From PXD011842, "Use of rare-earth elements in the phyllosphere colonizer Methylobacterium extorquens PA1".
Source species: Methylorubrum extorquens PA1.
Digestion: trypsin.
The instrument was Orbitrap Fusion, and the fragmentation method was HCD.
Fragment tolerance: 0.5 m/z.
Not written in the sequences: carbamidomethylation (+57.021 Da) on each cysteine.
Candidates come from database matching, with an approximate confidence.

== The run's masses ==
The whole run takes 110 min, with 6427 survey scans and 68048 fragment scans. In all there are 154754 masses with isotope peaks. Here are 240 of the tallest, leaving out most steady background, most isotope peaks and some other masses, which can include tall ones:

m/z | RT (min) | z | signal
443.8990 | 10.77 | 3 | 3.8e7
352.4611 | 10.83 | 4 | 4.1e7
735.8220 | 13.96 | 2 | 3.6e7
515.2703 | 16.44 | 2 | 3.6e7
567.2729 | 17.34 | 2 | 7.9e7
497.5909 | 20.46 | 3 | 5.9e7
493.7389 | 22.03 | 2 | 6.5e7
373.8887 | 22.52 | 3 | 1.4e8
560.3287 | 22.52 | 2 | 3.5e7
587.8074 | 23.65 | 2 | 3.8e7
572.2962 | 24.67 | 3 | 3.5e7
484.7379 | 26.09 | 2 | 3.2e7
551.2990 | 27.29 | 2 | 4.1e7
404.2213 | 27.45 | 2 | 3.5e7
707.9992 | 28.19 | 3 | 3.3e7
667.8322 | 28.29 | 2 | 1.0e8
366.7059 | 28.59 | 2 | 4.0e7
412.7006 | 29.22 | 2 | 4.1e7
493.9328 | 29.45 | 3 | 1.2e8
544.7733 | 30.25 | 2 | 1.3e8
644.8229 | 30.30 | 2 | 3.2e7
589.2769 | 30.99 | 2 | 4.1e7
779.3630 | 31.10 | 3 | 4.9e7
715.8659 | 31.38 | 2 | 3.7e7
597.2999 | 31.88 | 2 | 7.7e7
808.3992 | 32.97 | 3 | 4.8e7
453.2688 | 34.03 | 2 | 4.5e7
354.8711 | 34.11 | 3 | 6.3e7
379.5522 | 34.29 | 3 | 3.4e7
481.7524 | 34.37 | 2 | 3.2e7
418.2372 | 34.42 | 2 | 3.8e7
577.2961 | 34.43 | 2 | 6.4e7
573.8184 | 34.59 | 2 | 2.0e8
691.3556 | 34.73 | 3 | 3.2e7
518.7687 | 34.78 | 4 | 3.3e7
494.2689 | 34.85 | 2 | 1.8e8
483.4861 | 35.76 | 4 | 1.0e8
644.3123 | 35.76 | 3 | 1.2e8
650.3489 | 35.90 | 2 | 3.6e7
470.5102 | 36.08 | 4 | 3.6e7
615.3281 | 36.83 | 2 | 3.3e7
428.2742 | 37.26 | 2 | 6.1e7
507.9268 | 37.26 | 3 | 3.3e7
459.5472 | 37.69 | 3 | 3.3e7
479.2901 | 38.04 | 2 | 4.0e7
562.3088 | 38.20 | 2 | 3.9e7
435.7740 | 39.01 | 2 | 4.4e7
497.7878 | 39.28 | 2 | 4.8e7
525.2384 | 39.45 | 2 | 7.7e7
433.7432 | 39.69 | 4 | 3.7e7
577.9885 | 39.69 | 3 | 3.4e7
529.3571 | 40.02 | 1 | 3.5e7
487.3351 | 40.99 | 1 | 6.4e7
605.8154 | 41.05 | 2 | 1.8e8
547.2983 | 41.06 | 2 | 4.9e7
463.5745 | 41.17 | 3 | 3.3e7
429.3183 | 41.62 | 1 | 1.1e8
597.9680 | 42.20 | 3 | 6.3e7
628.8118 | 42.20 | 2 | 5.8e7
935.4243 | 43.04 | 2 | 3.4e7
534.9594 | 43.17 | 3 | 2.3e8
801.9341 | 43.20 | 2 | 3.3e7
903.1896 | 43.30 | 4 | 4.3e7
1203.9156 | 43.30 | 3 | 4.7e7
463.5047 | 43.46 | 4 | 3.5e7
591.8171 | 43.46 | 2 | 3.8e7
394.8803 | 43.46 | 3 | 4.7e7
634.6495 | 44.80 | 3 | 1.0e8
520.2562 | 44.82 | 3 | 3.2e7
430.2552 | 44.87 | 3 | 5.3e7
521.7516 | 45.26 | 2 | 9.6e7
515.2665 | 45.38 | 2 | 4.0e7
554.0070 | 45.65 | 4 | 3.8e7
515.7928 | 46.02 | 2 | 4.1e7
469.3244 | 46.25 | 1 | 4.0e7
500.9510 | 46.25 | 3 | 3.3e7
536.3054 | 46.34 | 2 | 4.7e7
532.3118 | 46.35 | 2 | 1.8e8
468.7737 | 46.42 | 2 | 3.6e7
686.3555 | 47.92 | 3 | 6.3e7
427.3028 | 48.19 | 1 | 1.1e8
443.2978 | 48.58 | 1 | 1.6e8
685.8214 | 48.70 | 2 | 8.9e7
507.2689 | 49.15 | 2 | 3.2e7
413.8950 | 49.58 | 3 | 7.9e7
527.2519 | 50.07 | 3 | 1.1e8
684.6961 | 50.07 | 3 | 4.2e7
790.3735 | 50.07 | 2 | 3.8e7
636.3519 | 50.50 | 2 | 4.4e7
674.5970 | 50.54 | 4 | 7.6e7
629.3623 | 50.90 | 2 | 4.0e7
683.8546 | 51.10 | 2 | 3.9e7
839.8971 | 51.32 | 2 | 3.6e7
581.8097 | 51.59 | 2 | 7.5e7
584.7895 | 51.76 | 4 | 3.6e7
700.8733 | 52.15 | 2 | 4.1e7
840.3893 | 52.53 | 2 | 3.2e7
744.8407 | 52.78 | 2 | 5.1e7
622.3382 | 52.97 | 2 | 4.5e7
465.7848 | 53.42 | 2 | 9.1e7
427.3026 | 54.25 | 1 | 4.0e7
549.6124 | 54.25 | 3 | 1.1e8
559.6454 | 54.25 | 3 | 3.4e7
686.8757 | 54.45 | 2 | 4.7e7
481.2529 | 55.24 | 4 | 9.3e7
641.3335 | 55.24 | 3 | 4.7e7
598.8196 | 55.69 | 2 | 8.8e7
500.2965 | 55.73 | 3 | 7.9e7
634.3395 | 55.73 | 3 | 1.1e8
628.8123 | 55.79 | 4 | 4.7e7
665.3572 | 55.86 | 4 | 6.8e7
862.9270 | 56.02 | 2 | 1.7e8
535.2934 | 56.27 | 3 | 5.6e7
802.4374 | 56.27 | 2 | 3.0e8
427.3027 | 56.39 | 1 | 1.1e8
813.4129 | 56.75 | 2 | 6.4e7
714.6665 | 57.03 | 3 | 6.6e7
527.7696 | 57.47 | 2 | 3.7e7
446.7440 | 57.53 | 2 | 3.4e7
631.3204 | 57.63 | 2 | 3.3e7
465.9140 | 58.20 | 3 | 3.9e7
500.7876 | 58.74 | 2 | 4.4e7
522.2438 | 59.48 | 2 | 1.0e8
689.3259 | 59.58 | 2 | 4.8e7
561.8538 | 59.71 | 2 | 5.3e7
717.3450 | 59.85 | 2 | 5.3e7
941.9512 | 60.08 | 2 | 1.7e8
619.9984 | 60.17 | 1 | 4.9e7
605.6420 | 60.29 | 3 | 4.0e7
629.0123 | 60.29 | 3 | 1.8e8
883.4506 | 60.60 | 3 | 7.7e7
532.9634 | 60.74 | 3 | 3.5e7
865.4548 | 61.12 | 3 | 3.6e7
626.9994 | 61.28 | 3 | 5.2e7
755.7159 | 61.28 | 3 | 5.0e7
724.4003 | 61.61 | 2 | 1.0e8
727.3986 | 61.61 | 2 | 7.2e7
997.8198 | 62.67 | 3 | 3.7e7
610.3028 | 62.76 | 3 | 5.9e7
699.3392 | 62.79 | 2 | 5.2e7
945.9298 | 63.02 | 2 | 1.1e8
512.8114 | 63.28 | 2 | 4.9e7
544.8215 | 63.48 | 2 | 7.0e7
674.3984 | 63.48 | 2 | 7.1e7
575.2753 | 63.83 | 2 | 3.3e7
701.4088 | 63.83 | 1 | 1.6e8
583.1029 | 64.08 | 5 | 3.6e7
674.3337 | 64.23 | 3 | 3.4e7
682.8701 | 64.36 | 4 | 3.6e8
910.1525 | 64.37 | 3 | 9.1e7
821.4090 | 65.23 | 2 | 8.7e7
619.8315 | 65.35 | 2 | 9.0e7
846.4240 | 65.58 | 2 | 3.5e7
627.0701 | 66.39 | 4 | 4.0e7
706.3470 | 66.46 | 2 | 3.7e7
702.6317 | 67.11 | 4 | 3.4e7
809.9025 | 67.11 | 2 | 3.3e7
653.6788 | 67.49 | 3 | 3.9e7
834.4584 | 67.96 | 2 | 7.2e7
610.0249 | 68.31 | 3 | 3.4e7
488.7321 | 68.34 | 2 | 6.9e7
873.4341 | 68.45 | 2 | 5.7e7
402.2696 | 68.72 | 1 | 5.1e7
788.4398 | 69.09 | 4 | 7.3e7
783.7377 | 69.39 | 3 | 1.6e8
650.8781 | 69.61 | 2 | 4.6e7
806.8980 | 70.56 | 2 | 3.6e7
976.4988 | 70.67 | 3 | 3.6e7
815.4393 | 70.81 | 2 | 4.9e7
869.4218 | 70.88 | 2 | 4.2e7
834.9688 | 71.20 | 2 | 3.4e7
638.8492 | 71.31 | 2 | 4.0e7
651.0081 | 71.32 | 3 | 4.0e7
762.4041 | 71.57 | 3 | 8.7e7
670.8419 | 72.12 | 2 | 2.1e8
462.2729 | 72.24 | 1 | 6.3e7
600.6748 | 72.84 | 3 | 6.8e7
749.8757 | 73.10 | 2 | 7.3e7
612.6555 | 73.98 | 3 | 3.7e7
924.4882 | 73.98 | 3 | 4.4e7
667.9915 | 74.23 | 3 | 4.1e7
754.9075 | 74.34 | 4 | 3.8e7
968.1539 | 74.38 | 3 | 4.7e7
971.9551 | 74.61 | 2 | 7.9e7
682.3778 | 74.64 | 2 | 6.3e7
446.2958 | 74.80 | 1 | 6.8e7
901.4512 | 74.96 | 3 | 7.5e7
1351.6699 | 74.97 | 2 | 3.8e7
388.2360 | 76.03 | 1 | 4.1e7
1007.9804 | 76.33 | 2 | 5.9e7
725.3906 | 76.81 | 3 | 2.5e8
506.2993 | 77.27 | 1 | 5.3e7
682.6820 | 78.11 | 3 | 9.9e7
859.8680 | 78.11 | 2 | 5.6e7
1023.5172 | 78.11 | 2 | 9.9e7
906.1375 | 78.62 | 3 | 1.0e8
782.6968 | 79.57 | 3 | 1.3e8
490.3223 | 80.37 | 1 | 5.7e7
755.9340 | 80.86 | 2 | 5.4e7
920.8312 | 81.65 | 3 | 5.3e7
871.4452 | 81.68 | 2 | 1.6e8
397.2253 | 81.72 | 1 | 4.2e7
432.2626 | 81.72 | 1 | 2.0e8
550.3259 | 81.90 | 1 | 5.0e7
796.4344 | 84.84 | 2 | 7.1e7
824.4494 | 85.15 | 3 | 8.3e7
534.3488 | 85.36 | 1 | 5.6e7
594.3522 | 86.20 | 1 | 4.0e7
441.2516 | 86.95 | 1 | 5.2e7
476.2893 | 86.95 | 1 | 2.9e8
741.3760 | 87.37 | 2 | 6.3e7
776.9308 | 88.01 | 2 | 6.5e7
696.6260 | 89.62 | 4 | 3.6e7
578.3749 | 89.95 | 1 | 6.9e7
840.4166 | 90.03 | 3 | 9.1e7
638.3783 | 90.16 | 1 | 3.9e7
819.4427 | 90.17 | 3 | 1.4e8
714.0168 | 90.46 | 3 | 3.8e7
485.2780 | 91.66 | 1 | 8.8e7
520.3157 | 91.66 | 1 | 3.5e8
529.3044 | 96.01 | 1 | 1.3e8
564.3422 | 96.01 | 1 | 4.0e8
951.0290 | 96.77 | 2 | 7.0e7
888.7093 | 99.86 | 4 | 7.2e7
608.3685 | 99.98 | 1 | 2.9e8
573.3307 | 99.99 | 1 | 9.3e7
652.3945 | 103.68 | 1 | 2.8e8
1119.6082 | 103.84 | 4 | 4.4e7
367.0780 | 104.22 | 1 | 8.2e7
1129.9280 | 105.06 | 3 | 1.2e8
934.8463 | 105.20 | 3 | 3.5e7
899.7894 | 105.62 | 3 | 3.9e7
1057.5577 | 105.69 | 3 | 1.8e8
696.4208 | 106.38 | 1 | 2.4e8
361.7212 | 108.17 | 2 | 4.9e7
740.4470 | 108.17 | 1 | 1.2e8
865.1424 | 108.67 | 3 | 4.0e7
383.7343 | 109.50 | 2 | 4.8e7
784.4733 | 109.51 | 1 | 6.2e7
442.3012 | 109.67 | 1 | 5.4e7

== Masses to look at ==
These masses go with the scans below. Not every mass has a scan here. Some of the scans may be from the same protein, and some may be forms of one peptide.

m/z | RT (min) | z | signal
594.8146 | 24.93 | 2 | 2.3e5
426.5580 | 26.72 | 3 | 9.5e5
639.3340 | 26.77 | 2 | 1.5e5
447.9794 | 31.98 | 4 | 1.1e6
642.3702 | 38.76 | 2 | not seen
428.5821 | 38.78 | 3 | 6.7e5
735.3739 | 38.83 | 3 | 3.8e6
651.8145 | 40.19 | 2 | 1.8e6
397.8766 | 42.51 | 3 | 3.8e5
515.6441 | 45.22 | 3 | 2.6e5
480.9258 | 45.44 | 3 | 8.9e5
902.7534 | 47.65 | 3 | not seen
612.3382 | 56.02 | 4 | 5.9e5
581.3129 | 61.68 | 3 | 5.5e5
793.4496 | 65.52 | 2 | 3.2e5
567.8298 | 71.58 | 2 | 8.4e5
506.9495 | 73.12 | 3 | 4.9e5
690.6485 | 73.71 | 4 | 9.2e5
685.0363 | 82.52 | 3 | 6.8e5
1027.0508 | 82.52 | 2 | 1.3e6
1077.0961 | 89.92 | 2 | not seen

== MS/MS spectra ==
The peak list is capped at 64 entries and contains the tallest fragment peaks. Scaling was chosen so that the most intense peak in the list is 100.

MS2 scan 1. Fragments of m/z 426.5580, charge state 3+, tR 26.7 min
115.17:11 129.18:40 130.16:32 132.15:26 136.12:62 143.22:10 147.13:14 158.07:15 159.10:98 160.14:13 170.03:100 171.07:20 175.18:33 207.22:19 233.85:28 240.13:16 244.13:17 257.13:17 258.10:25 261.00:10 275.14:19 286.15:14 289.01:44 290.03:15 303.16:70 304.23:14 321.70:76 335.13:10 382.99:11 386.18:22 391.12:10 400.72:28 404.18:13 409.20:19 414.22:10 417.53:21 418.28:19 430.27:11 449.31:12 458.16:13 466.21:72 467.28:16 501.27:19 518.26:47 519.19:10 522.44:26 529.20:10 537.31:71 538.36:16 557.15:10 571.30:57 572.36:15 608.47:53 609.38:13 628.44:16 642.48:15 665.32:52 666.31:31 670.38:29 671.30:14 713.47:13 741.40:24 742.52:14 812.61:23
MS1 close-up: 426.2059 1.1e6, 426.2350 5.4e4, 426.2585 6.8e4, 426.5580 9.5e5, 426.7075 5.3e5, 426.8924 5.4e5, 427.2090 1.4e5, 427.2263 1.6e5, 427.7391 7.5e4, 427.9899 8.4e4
Marked peaks:
- 175.18: y1
- 303.16: y3
- 466.21: y4
- 537.31: y5
- 608.47: y6
- 571.30: b5
- 670.38: b6
- 741.40: b7
- 286.15: y3-NH3 or b5++
- 136.12: immonium Y
- 467.28: y4 iso1
- 538.36: y5 iso1
- 572.36: b5 iso1
- 609.38: y6 iso1
- 671.30: b6 iso1
- 742.52: b7 iso1
Assignment: LGRDEVAAYGAR
Probability: 0.99
From: Beta-lactamase hydrolase-like protein phosphatase-like domain-containing protein (TK0001_4868, A0A2N9AVV8, Methylorubrum extorquens)

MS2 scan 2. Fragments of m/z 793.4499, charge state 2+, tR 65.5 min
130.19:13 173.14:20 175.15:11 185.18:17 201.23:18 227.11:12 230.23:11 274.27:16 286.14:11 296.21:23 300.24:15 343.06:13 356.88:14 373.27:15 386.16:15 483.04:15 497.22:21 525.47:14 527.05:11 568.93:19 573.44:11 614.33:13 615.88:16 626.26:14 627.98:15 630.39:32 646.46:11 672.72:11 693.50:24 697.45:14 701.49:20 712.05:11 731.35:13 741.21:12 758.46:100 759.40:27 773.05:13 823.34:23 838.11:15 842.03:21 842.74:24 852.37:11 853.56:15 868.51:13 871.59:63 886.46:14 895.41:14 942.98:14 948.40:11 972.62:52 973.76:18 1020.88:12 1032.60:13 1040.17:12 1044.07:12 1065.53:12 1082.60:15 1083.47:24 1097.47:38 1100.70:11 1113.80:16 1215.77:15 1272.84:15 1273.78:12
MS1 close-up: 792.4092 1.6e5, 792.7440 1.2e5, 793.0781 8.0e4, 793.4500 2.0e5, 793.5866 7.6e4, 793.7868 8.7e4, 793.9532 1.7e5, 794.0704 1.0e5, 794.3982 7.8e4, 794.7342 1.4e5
Marked peaks:
- 175.15: y1
- 274.27: y2
- 373.27: y3
- 573.44: y5
- 630.39: y6
- 701.49: y7
- 758.46: y8
- 871.59: y9
- 972.62: y10
- 1100.70: y12
- 1215.77: y13
- 1272.84: y14
- 693.50: y15++
- 201.23: b2
- 614.33: b7
- 853.56: y9-H2O
- 296.21: b3-H2O
- 697.45: b8-H2O
- 1082.60: b13-H2O
- 173.14: a2
- 759.40: y8 iso1
- 973.76: y10 iso1
- 1273.78: y14 iso1
Assignment: VTIGDGATIGAGSIVVR
Probability: 0.99
From: Hexapeptide transferase (BK022_02440, A0A1S1P9R4, Methylorubrum extorquens)

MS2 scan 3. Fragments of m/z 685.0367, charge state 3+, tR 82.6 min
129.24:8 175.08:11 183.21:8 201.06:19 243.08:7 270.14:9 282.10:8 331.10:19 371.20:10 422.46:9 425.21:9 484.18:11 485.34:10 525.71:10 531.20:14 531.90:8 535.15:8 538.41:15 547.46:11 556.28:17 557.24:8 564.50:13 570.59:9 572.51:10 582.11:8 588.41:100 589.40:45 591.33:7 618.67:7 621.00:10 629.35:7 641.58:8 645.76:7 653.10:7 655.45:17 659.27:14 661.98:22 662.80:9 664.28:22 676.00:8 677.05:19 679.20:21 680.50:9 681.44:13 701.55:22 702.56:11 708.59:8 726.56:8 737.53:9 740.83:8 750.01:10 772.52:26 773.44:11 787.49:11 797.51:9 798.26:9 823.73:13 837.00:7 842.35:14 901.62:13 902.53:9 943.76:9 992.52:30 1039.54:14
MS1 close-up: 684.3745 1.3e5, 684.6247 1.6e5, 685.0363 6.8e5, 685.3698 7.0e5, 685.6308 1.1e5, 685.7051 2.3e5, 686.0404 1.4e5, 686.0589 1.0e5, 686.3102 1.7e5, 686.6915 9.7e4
Marked peaks:
- 175.08: y1
- 331.10: y3
- 531.20: y5
- 588.41: y6
- 772.52: y8
- 901.62: y9
- 572.51: y11++
- 842.35: y17++
- 201.06: b2
- 371.20: b4
- 556.28: b6
- 653.10: b7
- 1039.54: b11
- 641.58: b13++
- 677.05: b14++
- 797.51: b17++
- 183.21: b2-H2O
- 282.10: b3-H2O
- 679.20: precursor-H2O+++
- 557.24: b6 iso1
- 589.40: y6 iso1
- 773.44: y8 iso1
- 902.53: y9 iso1
Assignment: LSVAGQPSLGEIEALGAEGVR
Probability: 0.99
From: a variant or close relative of Beta-lactamase hydrolase-like protein phosphatase-like domain-containing protein (TK0001_4868, A0A2N9AVV8, Methylorubrum extorquens)

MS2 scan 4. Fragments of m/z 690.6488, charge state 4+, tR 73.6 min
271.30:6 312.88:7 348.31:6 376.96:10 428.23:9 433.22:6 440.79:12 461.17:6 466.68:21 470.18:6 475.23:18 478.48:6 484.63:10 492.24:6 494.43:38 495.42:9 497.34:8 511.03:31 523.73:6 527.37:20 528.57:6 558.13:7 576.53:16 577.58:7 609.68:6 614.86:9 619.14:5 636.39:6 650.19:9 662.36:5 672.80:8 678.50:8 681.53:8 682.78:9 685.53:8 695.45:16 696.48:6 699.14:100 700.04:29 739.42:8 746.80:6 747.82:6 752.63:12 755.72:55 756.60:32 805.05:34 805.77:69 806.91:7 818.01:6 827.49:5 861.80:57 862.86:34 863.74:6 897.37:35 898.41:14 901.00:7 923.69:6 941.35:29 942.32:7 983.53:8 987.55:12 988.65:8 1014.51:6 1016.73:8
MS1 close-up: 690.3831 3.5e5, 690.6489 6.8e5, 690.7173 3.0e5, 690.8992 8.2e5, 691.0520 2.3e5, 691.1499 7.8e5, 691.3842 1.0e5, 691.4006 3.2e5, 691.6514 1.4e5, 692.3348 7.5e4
Marked peaks:
- 699.14: y12++
- 805.05: y14++
- 861.80: y15++
- 897.37: y16++
- 428.23: b4
- 527.37: b5
- 695.45: b7
- 348.31: b7++
- 752.63: b8
- 376.96: b8++
- 440.79: b9++
- 484.63: b10++
- 576.53: b12++
- 682.78: b14++
- 614.86: b18+++
- 271.30: y2-NH3
- 678.50: b7-NH3
- 739.42: b21+++ or y21-H2O+++
- 755.72: y7 or y13++
- 696.48: b7 iso1
Assignment: GRVDVPAGQSALVLPQRPYLPLGSLR
Probability: 0.99
From: Putative ABC transporter, fused permease and ATPase components, putative membrane protein (TK0001_0830, A0A2N9AJM4, Methylorubrum extorquens)

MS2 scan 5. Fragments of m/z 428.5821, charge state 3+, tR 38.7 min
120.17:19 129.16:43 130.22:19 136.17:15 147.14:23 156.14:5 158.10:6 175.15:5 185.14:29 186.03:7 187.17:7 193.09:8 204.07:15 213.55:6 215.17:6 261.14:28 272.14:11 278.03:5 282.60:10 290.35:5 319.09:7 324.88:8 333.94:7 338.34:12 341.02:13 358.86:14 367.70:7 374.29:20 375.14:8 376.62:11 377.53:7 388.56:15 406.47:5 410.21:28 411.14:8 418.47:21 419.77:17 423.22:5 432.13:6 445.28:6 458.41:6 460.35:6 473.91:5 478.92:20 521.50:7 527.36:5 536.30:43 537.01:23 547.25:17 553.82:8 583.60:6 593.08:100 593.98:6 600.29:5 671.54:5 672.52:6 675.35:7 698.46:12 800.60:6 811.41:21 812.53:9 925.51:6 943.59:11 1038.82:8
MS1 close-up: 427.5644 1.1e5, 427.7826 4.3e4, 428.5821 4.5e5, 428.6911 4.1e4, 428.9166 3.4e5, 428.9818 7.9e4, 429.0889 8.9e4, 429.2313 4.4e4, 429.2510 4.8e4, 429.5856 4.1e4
Marked peaks:
- 147.14: y1
- 204.07: y2
- 261.14: y3
- 374.29: y4
- 800.60: y8
- 478.92: y9++
- 536.30: y10++
- 593.08: y11++
- 129.16: y1-H2O
- 185.14: a2
Assignment: VLDRPLSEIGGK
Probability: 0.99
From: Porphobilinogen deaminase (hemC, A0AAX3WET6, Methylorubrum extorquens)

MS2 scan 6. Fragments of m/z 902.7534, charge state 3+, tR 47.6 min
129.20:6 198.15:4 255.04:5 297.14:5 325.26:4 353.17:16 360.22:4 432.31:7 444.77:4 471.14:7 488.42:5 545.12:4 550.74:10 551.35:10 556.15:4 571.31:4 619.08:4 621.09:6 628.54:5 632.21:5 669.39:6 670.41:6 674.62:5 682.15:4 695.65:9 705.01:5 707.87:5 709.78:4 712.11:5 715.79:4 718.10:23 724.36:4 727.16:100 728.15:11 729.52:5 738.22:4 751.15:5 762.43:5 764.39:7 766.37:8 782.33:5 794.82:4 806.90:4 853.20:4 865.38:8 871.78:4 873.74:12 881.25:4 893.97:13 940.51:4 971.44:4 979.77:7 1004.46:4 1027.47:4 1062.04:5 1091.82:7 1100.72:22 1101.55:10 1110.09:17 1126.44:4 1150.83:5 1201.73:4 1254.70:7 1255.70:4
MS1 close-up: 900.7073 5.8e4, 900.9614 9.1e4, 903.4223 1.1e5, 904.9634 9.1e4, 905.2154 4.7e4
Marked peaks:
- 432.31: y3
- 1100.72: y10
- 550.74: y10++
- 1201.73: y11
- 727.16: y14++
- 762.43: y15++
- 360.22: b3
- 1254.70: b12
- 881.25: b18++
- 718.10: y14-H2O++
- 1101.55: y10 iso1
- 1255.70: b12 iso1
Assignment: [Carbamyl]-TQSEPAKPGDEAPPGTPGTGENLCPR
Probability: 0.40
Close rivals: something unlisted (0.60)
From: Chaperone protein DnaJ (Mchl_5172, B7KUZ5, Methylorubrum extorquens), if the peptide is right

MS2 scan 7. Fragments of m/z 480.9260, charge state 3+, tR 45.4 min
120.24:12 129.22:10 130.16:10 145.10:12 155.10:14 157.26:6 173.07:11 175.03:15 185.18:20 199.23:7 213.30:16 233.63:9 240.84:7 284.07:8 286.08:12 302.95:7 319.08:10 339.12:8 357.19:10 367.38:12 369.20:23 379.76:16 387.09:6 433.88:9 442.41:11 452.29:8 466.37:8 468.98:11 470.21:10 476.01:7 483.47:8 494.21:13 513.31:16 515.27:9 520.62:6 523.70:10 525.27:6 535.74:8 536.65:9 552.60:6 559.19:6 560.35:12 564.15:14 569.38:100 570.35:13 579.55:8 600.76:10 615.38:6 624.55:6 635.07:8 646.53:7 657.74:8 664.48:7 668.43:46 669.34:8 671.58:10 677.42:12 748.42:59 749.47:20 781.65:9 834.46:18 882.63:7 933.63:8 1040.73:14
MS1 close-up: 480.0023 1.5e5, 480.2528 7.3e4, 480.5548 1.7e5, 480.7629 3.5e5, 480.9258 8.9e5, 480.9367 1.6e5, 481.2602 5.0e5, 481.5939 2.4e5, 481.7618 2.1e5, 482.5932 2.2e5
Marked peaks:
- 175.03: y1
- 369.20: y3
- 185.18: y3++
- 569.38: y5
- 668.43: y6
- 882.63: y8
- 1040.73: y10
- 635.07: y12++
- 173.07: b2
- 559.19: b6
- 483.47: y9-H2O++
- 560.35: y11-H2O++
- 155.10: b2-H2O
- 286.08: b3-H2O
- 145.10: a2
- 570.35: y5 iso1
- 669.34: y6 iso1
Assignment: ATMPGTTIVSIGHR
Probability: 0.99
From: Putative ABC transporter, fused permease and ATPase components, putative membrane protein (TK0001_0830, A0A2N9AJM4, Methylorubrum extorquens)

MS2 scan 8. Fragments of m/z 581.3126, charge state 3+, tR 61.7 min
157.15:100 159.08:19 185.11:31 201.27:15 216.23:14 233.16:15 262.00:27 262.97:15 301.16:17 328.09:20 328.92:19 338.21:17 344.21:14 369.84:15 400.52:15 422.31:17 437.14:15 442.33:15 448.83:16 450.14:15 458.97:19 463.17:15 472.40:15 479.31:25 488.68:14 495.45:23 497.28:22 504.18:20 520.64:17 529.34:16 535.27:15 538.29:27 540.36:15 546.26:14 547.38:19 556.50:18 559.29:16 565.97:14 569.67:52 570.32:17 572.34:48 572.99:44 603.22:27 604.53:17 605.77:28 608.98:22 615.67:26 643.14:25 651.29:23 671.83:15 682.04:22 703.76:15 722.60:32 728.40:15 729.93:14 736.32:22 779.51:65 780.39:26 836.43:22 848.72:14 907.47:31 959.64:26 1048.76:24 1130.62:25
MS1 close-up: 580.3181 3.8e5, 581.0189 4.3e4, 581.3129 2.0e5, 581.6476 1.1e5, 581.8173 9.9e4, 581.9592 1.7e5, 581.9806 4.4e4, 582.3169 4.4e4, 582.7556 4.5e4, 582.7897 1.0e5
Marked peaks:
- 262.00: y2
- 504.18: y4
- 651.29: y5
- 722.60: y6
- 1130.62: y10
- 565.97: y10++
- 615.67: y11++
- 671.83: y12++
- 736.32: y14++
- 779.51: y15++
- 836.43: y16++
- 185.11: b2
- 546.26: b12++
- 157.15: a2
Assignment: ALSGALVAEHAAFLESR
Probability: 0.99
From: Lysine--tRNA ligase (lysS, A0A2N9AQG4, Methylorubrum extorquens)

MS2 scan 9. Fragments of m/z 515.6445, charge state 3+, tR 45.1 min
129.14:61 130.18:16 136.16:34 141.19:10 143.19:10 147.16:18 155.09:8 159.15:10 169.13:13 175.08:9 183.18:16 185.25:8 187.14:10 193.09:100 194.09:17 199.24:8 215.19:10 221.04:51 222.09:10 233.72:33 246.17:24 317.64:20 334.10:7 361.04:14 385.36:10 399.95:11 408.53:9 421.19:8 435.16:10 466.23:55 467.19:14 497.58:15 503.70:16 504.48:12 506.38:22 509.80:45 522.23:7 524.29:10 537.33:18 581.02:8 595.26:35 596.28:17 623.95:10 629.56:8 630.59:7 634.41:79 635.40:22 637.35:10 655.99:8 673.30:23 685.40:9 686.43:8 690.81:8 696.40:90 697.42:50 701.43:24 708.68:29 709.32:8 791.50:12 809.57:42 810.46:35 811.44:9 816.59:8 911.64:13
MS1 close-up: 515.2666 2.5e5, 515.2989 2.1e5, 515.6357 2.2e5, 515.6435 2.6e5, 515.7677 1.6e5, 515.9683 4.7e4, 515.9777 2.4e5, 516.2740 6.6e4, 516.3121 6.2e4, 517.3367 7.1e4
Marked peaks:
- 175.08: y1
- 185.25: y3++
- 466.23: y4
- 233.72: y4++
- 537.33: y5
- 634.41: y6
- 701.43: b7
- 399.95: b8++
- 911.64: b9
- 637.35: b13++
- 509.80: precursor-H2O+++
- 467.19: y4 iso1
- 635.40: y6 iso1
Assignment: VKSTTALPLPAPPPR
Probability: 0.98
From: Transcriptional regulator (BK022_20520, A0A1S1P245, Methylorubrum extorquens)

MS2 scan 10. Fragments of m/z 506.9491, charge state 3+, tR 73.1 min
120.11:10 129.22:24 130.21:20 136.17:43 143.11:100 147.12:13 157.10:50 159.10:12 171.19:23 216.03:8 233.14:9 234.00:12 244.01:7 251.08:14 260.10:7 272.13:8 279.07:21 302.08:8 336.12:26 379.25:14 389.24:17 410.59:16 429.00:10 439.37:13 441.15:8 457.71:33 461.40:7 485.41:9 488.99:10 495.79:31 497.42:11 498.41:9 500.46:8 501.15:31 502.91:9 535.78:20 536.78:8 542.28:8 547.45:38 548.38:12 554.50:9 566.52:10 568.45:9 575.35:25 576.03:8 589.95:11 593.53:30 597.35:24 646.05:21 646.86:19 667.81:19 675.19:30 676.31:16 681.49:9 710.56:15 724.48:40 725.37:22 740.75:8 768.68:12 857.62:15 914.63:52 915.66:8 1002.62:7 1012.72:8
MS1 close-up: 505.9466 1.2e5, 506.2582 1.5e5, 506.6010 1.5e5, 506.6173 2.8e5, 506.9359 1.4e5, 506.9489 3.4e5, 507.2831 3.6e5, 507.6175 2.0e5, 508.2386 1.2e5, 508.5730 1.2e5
Marked peaks:
- 147.12: y1
- 597.35: y5
- 710.56: y6
- 857.62: y7
- 914.63: y8
- 457.71: y8++
- 535.78: y10++
- 593.53: y11++
- 675.19: y12++
- 724.48: y13++
- 171.19: b2
- 129.22: y1-H2O
- 143.11: a2
- 501.15: precursor-H2O+++
- 120.11: immonium F
- 136.17: immonium Y
- 915.66: y8 iso1
Assignment: AVYDGVGFIHILSK
Probability: 0.99
From: ABC transporter substrate-binding protein (KEC54_06545, A0AAX3WK71, Methylorubrum extorquens)

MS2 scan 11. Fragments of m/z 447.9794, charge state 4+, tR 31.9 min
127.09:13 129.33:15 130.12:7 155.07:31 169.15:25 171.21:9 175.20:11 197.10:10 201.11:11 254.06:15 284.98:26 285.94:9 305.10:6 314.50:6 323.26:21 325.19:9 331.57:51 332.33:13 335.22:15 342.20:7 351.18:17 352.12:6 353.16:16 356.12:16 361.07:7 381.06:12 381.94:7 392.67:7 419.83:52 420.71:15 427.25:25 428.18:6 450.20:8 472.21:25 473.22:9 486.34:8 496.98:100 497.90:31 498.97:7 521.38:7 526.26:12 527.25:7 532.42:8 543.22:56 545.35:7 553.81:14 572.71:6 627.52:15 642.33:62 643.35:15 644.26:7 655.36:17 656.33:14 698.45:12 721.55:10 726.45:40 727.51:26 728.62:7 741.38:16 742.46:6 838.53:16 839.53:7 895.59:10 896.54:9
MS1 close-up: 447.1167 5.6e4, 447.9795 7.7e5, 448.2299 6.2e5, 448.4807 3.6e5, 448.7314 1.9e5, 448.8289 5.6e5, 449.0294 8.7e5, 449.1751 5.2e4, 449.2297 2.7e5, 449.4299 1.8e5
Marked peaks:
- 175.20: y1
- 335.22: y2
- 472.21: y3
- 543.22: y4
- 642.33: y5
- 741.38: y6
- 838.53: y7
- 419.83: y7++
- 895.59: y8
- 496.98: y9++
- 331.57: y9+++
- 532.42: y10++
- 356.12: b3
- 427.25: b4
- 526.26: b5
- 655.36: b6
- 726.45: b7
- 428.18: b4 iso1
- 473.22: y3 iso1
- 643.35: y5 iso1
- 742.46: y6 iso1
- 839.53: y7 iso1
Assignment: FHAAVEAAPGPVVAHCR
Probability: 0.99
From: Beta-lactamase hydrolase-like protein phosphatase-like domain-containing protein (TK0001_4868, A0A2N9AVV8, Methylorubrum extorquens)

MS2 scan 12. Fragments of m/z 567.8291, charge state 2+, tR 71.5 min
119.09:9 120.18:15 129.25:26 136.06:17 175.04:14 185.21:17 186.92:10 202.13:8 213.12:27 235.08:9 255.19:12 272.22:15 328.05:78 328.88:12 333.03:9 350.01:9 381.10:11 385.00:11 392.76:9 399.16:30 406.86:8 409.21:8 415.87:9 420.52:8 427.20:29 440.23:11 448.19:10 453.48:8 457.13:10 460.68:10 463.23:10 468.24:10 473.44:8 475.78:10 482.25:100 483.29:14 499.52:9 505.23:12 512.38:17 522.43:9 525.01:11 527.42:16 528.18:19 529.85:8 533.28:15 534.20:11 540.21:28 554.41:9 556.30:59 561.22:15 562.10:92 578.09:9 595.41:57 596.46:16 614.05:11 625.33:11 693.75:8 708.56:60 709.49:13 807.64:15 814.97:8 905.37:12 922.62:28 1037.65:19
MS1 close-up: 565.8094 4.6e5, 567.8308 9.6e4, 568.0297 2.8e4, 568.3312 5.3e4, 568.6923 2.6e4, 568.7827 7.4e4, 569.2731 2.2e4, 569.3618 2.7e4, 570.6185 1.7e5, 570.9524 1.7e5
Marked peaks:
- 175.04: y1
- 272.22: y2
- 482.25: y4
- 595.41: y5
- 708.56: y6
- 807.64: y7
- 922.62: y8
- 1037.65: y9
- 213.12: b2
- 328.05: b3
- 427.20: b4
- 540.21: b5
- 255.19: y2-NH3
- 409.21: b4-H2O
- 185.21: a2
- 399.16: a4
- 483.29: y4 iso1
- 596.46: y5 iso1
- 709.49: y6 iso1
Assignment: PDDVLLPLPR
Probability: 0.99
From: Probable nicotinate-nucleotide pyrophosphorylase [carboxylating] (KEC54_14915, A0AAX3WCG0, Methylorubrum extorquens)

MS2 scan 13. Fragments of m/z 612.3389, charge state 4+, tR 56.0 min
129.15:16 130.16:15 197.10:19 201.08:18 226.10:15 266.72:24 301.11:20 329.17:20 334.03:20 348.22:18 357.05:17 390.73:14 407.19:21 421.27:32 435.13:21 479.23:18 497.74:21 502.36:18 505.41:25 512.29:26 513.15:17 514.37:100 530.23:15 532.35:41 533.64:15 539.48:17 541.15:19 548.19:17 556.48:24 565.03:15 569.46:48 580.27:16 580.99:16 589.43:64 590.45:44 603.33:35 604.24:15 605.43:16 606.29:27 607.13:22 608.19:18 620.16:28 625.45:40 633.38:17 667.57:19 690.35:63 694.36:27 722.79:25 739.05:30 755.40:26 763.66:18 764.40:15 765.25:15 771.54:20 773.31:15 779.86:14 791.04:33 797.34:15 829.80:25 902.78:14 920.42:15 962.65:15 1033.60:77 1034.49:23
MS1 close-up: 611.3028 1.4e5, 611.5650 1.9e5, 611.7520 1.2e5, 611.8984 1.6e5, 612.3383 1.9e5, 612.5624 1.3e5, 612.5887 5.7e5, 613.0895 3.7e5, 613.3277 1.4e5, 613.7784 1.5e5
Marked peaks:
- 348.22: y4
- 435.13: y5
- 532.35: y6
- 589.43: y7
- 690.35: y8
- 502.36: y11++
- 479.23: b4
- 1033.60: b10
- 722.79: b15++
- 829.80: b17++
- 129.15: y1-H2O
- 920.42: b9 or y20++
- 1034.49: b10 iso1
Assignment: EIVHAGALELPKGGATLVTGPSGSGK
Probability: 0.99
From: Putative ABC transporter, fused permease and ATPase components, putative membrane protein (TK0001_0830, A0A2N9AJM4, Methylorubrum extorquens)

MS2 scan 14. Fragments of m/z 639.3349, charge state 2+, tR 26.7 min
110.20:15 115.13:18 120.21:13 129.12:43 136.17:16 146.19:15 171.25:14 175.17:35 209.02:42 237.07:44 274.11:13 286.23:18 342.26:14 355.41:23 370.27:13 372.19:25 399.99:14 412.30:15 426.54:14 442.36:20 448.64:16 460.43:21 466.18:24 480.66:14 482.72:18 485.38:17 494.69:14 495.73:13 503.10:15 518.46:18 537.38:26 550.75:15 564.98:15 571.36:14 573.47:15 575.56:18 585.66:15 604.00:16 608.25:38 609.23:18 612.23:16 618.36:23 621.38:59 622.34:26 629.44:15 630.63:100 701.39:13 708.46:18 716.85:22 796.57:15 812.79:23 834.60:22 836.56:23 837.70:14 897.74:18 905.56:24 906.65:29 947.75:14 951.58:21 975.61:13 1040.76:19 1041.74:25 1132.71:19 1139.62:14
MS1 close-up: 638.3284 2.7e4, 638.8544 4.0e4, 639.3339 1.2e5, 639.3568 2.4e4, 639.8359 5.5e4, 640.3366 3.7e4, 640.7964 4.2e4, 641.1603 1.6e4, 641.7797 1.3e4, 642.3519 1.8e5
The same neutral mass as scan 1, at another charge and at about the same time. Recurring here: scan 1's b5, y1, y5 and y6.
Marked peaks:
- 175.17: y1
- 537.38: y5
- 608.25: y6
- 836.56: y8
- 951.58: y9
- 171.25: b2
- 442.36: b4
- 571.36: b5
- 975.61: b9
- 286.23: y3-NH3
- 630.63: precursor-H2O++
- 136.17: immonium Y
- 609.23: y6 iso1
- 837.70: y8 iso1
Assignment: LGRDEVAAYGAR
Probability: 0.99
From: Beta-lactamase hydrolase-like protein phosphatase-like domain-containing protein (TK0001_4868, A0A2N9AVV8, Methylorubrum extorquens)

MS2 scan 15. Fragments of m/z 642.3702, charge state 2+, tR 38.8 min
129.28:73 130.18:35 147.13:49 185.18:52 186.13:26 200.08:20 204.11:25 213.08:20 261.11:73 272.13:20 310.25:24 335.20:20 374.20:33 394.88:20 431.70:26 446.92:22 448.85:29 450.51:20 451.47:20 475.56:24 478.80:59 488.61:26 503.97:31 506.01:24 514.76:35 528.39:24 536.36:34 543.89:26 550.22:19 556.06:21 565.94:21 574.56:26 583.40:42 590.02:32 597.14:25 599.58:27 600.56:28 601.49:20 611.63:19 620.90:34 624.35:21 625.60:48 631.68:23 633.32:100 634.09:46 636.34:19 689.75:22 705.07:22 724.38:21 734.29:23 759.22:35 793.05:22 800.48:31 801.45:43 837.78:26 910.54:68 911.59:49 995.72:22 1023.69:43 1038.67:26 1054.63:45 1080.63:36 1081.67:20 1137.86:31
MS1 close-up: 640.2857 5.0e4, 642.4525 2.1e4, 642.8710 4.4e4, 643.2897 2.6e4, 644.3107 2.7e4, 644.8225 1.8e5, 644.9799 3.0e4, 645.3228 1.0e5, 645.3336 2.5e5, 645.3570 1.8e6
The same neutral mass as scan 5, at another charge and at about the same time. Recurring here: scan 5's y1, y2, y3, y4, y8, y9++ and y10++.
Marked peaks:
- 147.13: y1
- 204.11: y2
- 261.11: y3
- 374.20: y4
- 800.48: y8
- 478.80: y9++
- 536.36: y10++
- 213.08: b2
- 910.54: b8
- 1023.69: b9
- 1080.63: b10
- 310.25: b3-H2O
- 185.18: a2
- 633.32: precursor-H2O++
- 911.59: b8 iso1
- 1081.67: b10 iso1
Assignment: VLDRPLSEIGGK
Probability: 0.99
From: Porphobilinogen deaminase (hemC, A0AAX3WET6, Methylorubrum extorquens)

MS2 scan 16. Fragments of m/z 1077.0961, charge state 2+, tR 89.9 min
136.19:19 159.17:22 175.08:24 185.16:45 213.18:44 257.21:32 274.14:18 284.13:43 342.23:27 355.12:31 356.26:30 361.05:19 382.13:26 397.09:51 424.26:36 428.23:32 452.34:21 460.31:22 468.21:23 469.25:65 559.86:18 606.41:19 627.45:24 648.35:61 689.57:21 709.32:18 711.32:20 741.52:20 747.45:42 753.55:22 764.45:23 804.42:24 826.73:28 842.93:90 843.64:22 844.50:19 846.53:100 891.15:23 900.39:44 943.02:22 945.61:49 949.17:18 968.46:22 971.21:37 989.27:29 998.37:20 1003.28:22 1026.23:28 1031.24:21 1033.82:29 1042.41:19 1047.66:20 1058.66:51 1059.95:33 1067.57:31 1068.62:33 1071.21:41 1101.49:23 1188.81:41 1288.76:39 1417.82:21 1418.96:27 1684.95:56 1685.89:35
Marked peaks:
- 175.08: y1
- 460.31: y4
- 648.35: y6
- 747.45: y7
- 846.53: y8
- 945.61: y9
- 1058.66: y10
- 1288.76: y12
- 1417.82: y13
- 1684.95: y16
- 842.93: y16++
- 900.39: y17++
- 971.21: y19++
- 213.18: b2
- 284.13: b3
- 355.12: b4
- 469.25: b5
- 891.15: y17-H2O++
- 452.34: b5-NH3
- 606.41: b7-NH3
- 185.16: a2
- 1685.89: y16 iso1
Assignment: IVAANPGLETEIVVVSTVADR
Probability: 0.99
From: Porphobilinogen deaminase (hemC, A0AAX3WET6, Methylorubrum extorquens)

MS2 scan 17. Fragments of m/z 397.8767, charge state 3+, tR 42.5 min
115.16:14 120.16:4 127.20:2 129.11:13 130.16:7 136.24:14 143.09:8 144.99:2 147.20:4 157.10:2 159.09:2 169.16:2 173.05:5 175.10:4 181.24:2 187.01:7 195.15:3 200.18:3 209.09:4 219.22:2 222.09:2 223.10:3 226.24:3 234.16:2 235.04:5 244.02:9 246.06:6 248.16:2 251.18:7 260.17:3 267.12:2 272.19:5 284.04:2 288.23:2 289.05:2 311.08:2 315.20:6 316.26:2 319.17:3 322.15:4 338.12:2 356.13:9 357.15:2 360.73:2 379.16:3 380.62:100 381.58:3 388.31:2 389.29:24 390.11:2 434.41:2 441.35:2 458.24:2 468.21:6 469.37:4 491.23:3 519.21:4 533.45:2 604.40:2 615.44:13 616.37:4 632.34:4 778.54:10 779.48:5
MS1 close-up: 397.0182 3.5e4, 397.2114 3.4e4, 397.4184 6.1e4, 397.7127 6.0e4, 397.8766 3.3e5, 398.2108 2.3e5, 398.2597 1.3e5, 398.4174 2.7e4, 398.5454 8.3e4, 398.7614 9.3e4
Marked peaks:
- 147.20: y1
- 615.44: y5
- 778.54: y6
- 143.09: b2
- 200.18: b3
- 315.20: b4
- 129.11: y1-H2O
- 389.29: b8-H2O++
- 115.16: a2
- 120.16: immonium F
- 136.24: immonium Y
- 616.37: y5 iso1
- 779.48: y6 iso1
Assignment: AAGDVYFAHLK
Probability: 0.99
From: Porphobilinogen deaminase (hemC, A0AAX3WET6, Methylorubrum extorquens)

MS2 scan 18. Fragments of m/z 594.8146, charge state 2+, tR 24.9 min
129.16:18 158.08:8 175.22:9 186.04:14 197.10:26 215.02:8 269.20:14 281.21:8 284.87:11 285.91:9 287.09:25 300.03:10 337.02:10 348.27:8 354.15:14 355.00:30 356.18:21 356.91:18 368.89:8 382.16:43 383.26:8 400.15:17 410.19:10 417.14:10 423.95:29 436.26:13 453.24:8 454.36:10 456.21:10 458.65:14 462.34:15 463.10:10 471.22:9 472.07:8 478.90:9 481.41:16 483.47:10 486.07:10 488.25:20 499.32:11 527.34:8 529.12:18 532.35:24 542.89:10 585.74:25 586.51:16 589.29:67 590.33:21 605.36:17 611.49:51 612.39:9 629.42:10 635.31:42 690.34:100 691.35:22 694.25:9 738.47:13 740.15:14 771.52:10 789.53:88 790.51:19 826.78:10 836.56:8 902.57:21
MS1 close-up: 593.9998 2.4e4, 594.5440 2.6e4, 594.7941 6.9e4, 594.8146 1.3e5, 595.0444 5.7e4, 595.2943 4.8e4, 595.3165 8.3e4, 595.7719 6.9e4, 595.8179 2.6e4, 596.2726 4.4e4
Against scan 13, the neutral mass is about 1257.71 Da lighter. The peaks in common include that scan's y4, y6, y7 and y8.
Marked peaks:
- 348.27: y4
- 532.35: y6
- 589.29: y7
- 690.34: y8
- 789.53: y9
- 902.57: y10
- 186.04: b3
- 287.09: b4
- 400.15: b5
- 499.32: b6
- 129.16: y1-H2O
- 269.20: b4-H2O
- 382.16: b5-H2O
- 481.41: b6-H2O
- 158.08: a3
- 471.22: a6
- 585.74: precursor-H2O++
- 383.26: b5-H2O iso1
- 590.33: y7 iso1
- 691.35: y8 iso1
- 790.51: y9 iso1
Assignment: GGATLVTGPSGSGK
Probability: 0.99
From: Putative ABC transporter, fused permease and ATPase components, putative membrane protein (TK0001_0830, A0A2N9AJM4, Methylorubrum extorquens)

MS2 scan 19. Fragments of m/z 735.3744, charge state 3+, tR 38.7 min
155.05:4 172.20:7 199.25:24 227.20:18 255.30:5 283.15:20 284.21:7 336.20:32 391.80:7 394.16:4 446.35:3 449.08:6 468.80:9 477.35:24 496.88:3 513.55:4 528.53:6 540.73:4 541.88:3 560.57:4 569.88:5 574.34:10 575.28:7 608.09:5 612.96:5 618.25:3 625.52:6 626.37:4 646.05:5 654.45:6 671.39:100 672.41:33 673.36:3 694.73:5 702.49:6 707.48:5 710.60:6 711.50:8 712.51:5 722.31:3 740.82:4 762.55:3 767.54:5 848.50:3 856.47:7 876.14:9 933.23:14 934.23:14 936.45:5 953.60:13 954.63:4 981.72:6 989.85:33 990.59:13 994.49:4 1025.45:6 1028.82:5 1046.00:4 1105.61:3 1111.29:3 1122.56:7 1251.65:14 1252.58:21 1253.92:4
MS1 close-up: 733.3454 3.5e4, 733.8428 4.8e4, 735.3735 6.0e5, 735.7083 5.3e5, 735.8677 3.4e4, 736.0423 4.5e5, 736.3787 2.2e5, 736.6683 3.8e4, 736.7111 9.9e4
Marked peaks:
- 446.35: y4
- 574.34: y6
- 671.39: y7
- 336.20: y7++
- 856.47: y9
- 953.60: y10
- 477.35: y10++
- 740.82: y15++
- 876.14: y17++
- 933.23: y18++
- 989.85: y19++
- 1046.00: y20++
- 227.20: b2
- 1122.56: b10
- 1251.65: b11
- 767.54: b14++
- 707.48: b6-NH3
- 1105.61: b10-NH3
- 199.25: a2
- 672.41: y7 iso1
- 954.63: y10 iso1
Assignment: LLINNRPDGEEPGQPGAAAER
Probability: 0.99
From: Beta-lactamase hydrolase-like protein phosphatase-like domain-containing protein (TK0001_4868, A0A2N9AVV8, Methylorubrum extorquens)

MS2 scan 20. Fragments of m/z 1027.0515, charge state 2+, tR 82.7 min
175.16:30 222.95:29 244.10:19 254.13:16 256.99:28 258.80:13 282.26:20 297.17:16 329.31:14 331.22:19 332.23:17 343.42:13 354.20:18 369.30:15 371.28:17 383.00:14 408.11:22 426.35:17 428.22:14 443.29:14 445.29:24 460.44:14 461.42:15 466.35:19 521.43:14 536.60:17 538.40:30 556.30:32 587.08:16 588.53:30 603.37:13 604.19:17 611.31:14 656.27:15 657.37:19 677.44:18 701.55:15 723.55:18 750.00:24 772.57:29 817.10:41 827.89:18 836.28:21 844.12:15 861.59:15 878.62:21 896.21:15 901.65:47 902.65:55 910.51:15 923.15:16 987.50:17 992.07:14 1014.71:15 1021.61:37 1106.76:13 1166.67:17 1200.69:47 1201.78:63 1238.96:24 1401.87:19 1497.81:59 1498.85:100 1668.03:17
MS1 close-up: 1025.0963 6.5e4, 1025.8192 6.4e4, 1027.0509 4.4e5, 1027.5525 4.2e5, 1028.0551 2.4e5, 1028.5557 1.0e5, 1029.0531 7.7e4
Same neutral mass as scan 3, at another charge and at about the same time. The peaks in common include scan 3's b4, b6, y1, y3, y6, y8 and y9.
Marked peaks:
- 175.16: y1
- 331.22: y3
- 460.44: y4
- 588.53: y6
- 701.55: y7
- 772.57: y8
- 901.65: y9
- 1014.71: y10
- 1200.69: y12
- 657.37: y13++
- 1497.81: y15
- 371.28: b4
- 428.22: b5
- 556.30: b6
- 910.51: b10
- 443.29: y4-NH3
- 282.26: b3-H2O
- 538.40: b6-H2O
- 723.55: b8-NH3
- 1021.61: b11-H2O
- 343.42: a4
Assignment: LSVAGQPSLGEIEALGAEGVR
Probability: 0.99
From: a variant or close relative of Beta-lactamase hydrolase-like protein phosphatase-like domain-containing protein (TK0001_4868, A0A2N9AVV8, Methylorubrum extorquens)

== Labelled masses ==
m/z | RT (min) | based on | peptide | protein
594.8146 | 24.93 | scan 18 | GGATLVTGPSGSGK | Putative ABC transporter, fused permease and ATPase components, putative membrane protein (A0A2N9AJM4)
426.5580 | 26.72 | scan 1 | LGRDEVAAYGAR | Beta-lactamase hydrolase-like protein phosphatase-like domain-containing protein (A0A2N9AVV8)
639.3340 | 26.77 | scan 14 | LGRDEVAAYGAR | Beta-lactamase hydrolase-like protein phosphatase-like domain-containing protein (A0A2N9AVV8)
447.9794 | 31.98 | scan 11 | FHAAVEAAPGPVVAHCR | Beta-lactamase hydrolase-like protein phosphatase-like domain-containing protein (A0A2N9AVV8)
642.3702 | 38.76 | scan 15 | VLDRPLSEIGGK | hemC
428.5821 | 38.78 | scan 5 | VLDRPLSEIGGK | hemC
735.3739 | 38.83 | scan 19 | LLINNRPDGEEPGQPGAAAER | Beta-lactamase hydrolase-like protein phosphatase-like domain-containing protein (A0A2N9AVV8)
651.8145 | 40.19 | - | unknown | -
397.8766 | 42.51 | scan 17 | AAGDVYFAHLK | hemC
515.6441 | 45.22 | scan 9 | VKSTTALPLPAPPPR | Transcriptional regulator (A0A1S1P245)
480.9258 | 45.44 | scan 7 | ATMPGTTIVSIGHR | Putative ABC transporter, fused permease and ATPase components, putative membrane protein (A0A2N9AJM4)
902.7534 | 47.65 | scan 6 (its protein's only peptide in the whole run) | [Carbamyl]-TQSEPAKPGDEAPPGTPGTGENLCPR (only a guess) | Chaperone protein DnaJ (B7KUZ5), if the peptide is right (rests on one peptide)
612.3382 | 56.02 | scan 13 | EIVHAGALELPKGGATLVTGPSGSGK | Putative ABC transporter, fused permease and ATPase components, putative membrane protein (A0A2N9AJM4)
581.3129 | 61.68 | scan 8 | ALSGALVAEHAAFLESR | lysS
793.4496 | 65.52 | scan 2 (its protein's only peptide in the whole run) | VTIGDGATIGAGSIVVR | Hexapeptide transferase (A0A1S1P9R4) (rests on one peptide)
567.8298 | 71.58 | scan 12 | PDDVLLPLPR | Probable nicotinate-nucleotide pyrophosphorylase [carboxylating] (A0AAX3WCG0)
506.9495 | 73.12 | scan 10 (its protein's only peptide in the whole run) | AVYDGVGFIHILSK | ABC transporter substrate-binding protein (A0AAX3WK71) (rests on one peptide)
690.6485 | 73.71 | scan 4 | GRVDVPAGQSALVLPQRPYLPLGSLR | Putative ABC transporter, fused permease and ATPase components, putative membrane protein (A0A2N9AJM4)
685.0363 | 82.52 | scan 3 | LSVAGQPSLGEIEALGAEGVR | a variant or close relative of Beta-lactamase hydrolase-like protein phosphatase-like domain-containing protein (A0A2N9AVV8)
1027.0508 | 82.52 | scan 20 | LSVAGQPSLGEIEALGAEGVR | a variant or close relative of Beta-lactamase hydrolase-like protein phosphatase-like domain-containing protein (A0A2N9AVV8)
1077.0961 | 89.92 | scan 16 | IVAANPGLETEIVVVSTVADR | hemC

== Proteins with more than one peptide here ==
- Scans 1, 3, 11, 14, 19 and 20: 4 peptides of Beta-lactamase hydrolase-like protein phosphatase-like domain-containing protein (TK0001_4868, A0A2N9AVV8, Methylorubrum extorquens) or of its close relatives.
- Scans 4, 7, 13 and 18: 4 peptides of Putative ABC transporter, fused permease and ATPase components, putative membrane protein (TK0001_0830, A0A2N9AJM4, Methylorubrum extorquens). These scans cover residues 505-530, 546-571 and 658-671 of its 704 residues.
- Scans 5, 15, 16 and 17: 3 peptides of Porphobilinogen deaminase (hemC, A0AAX3WET6, Methylorubrum extorquens). These scans cover residues 28-60 and 299-309 of its 309 residues.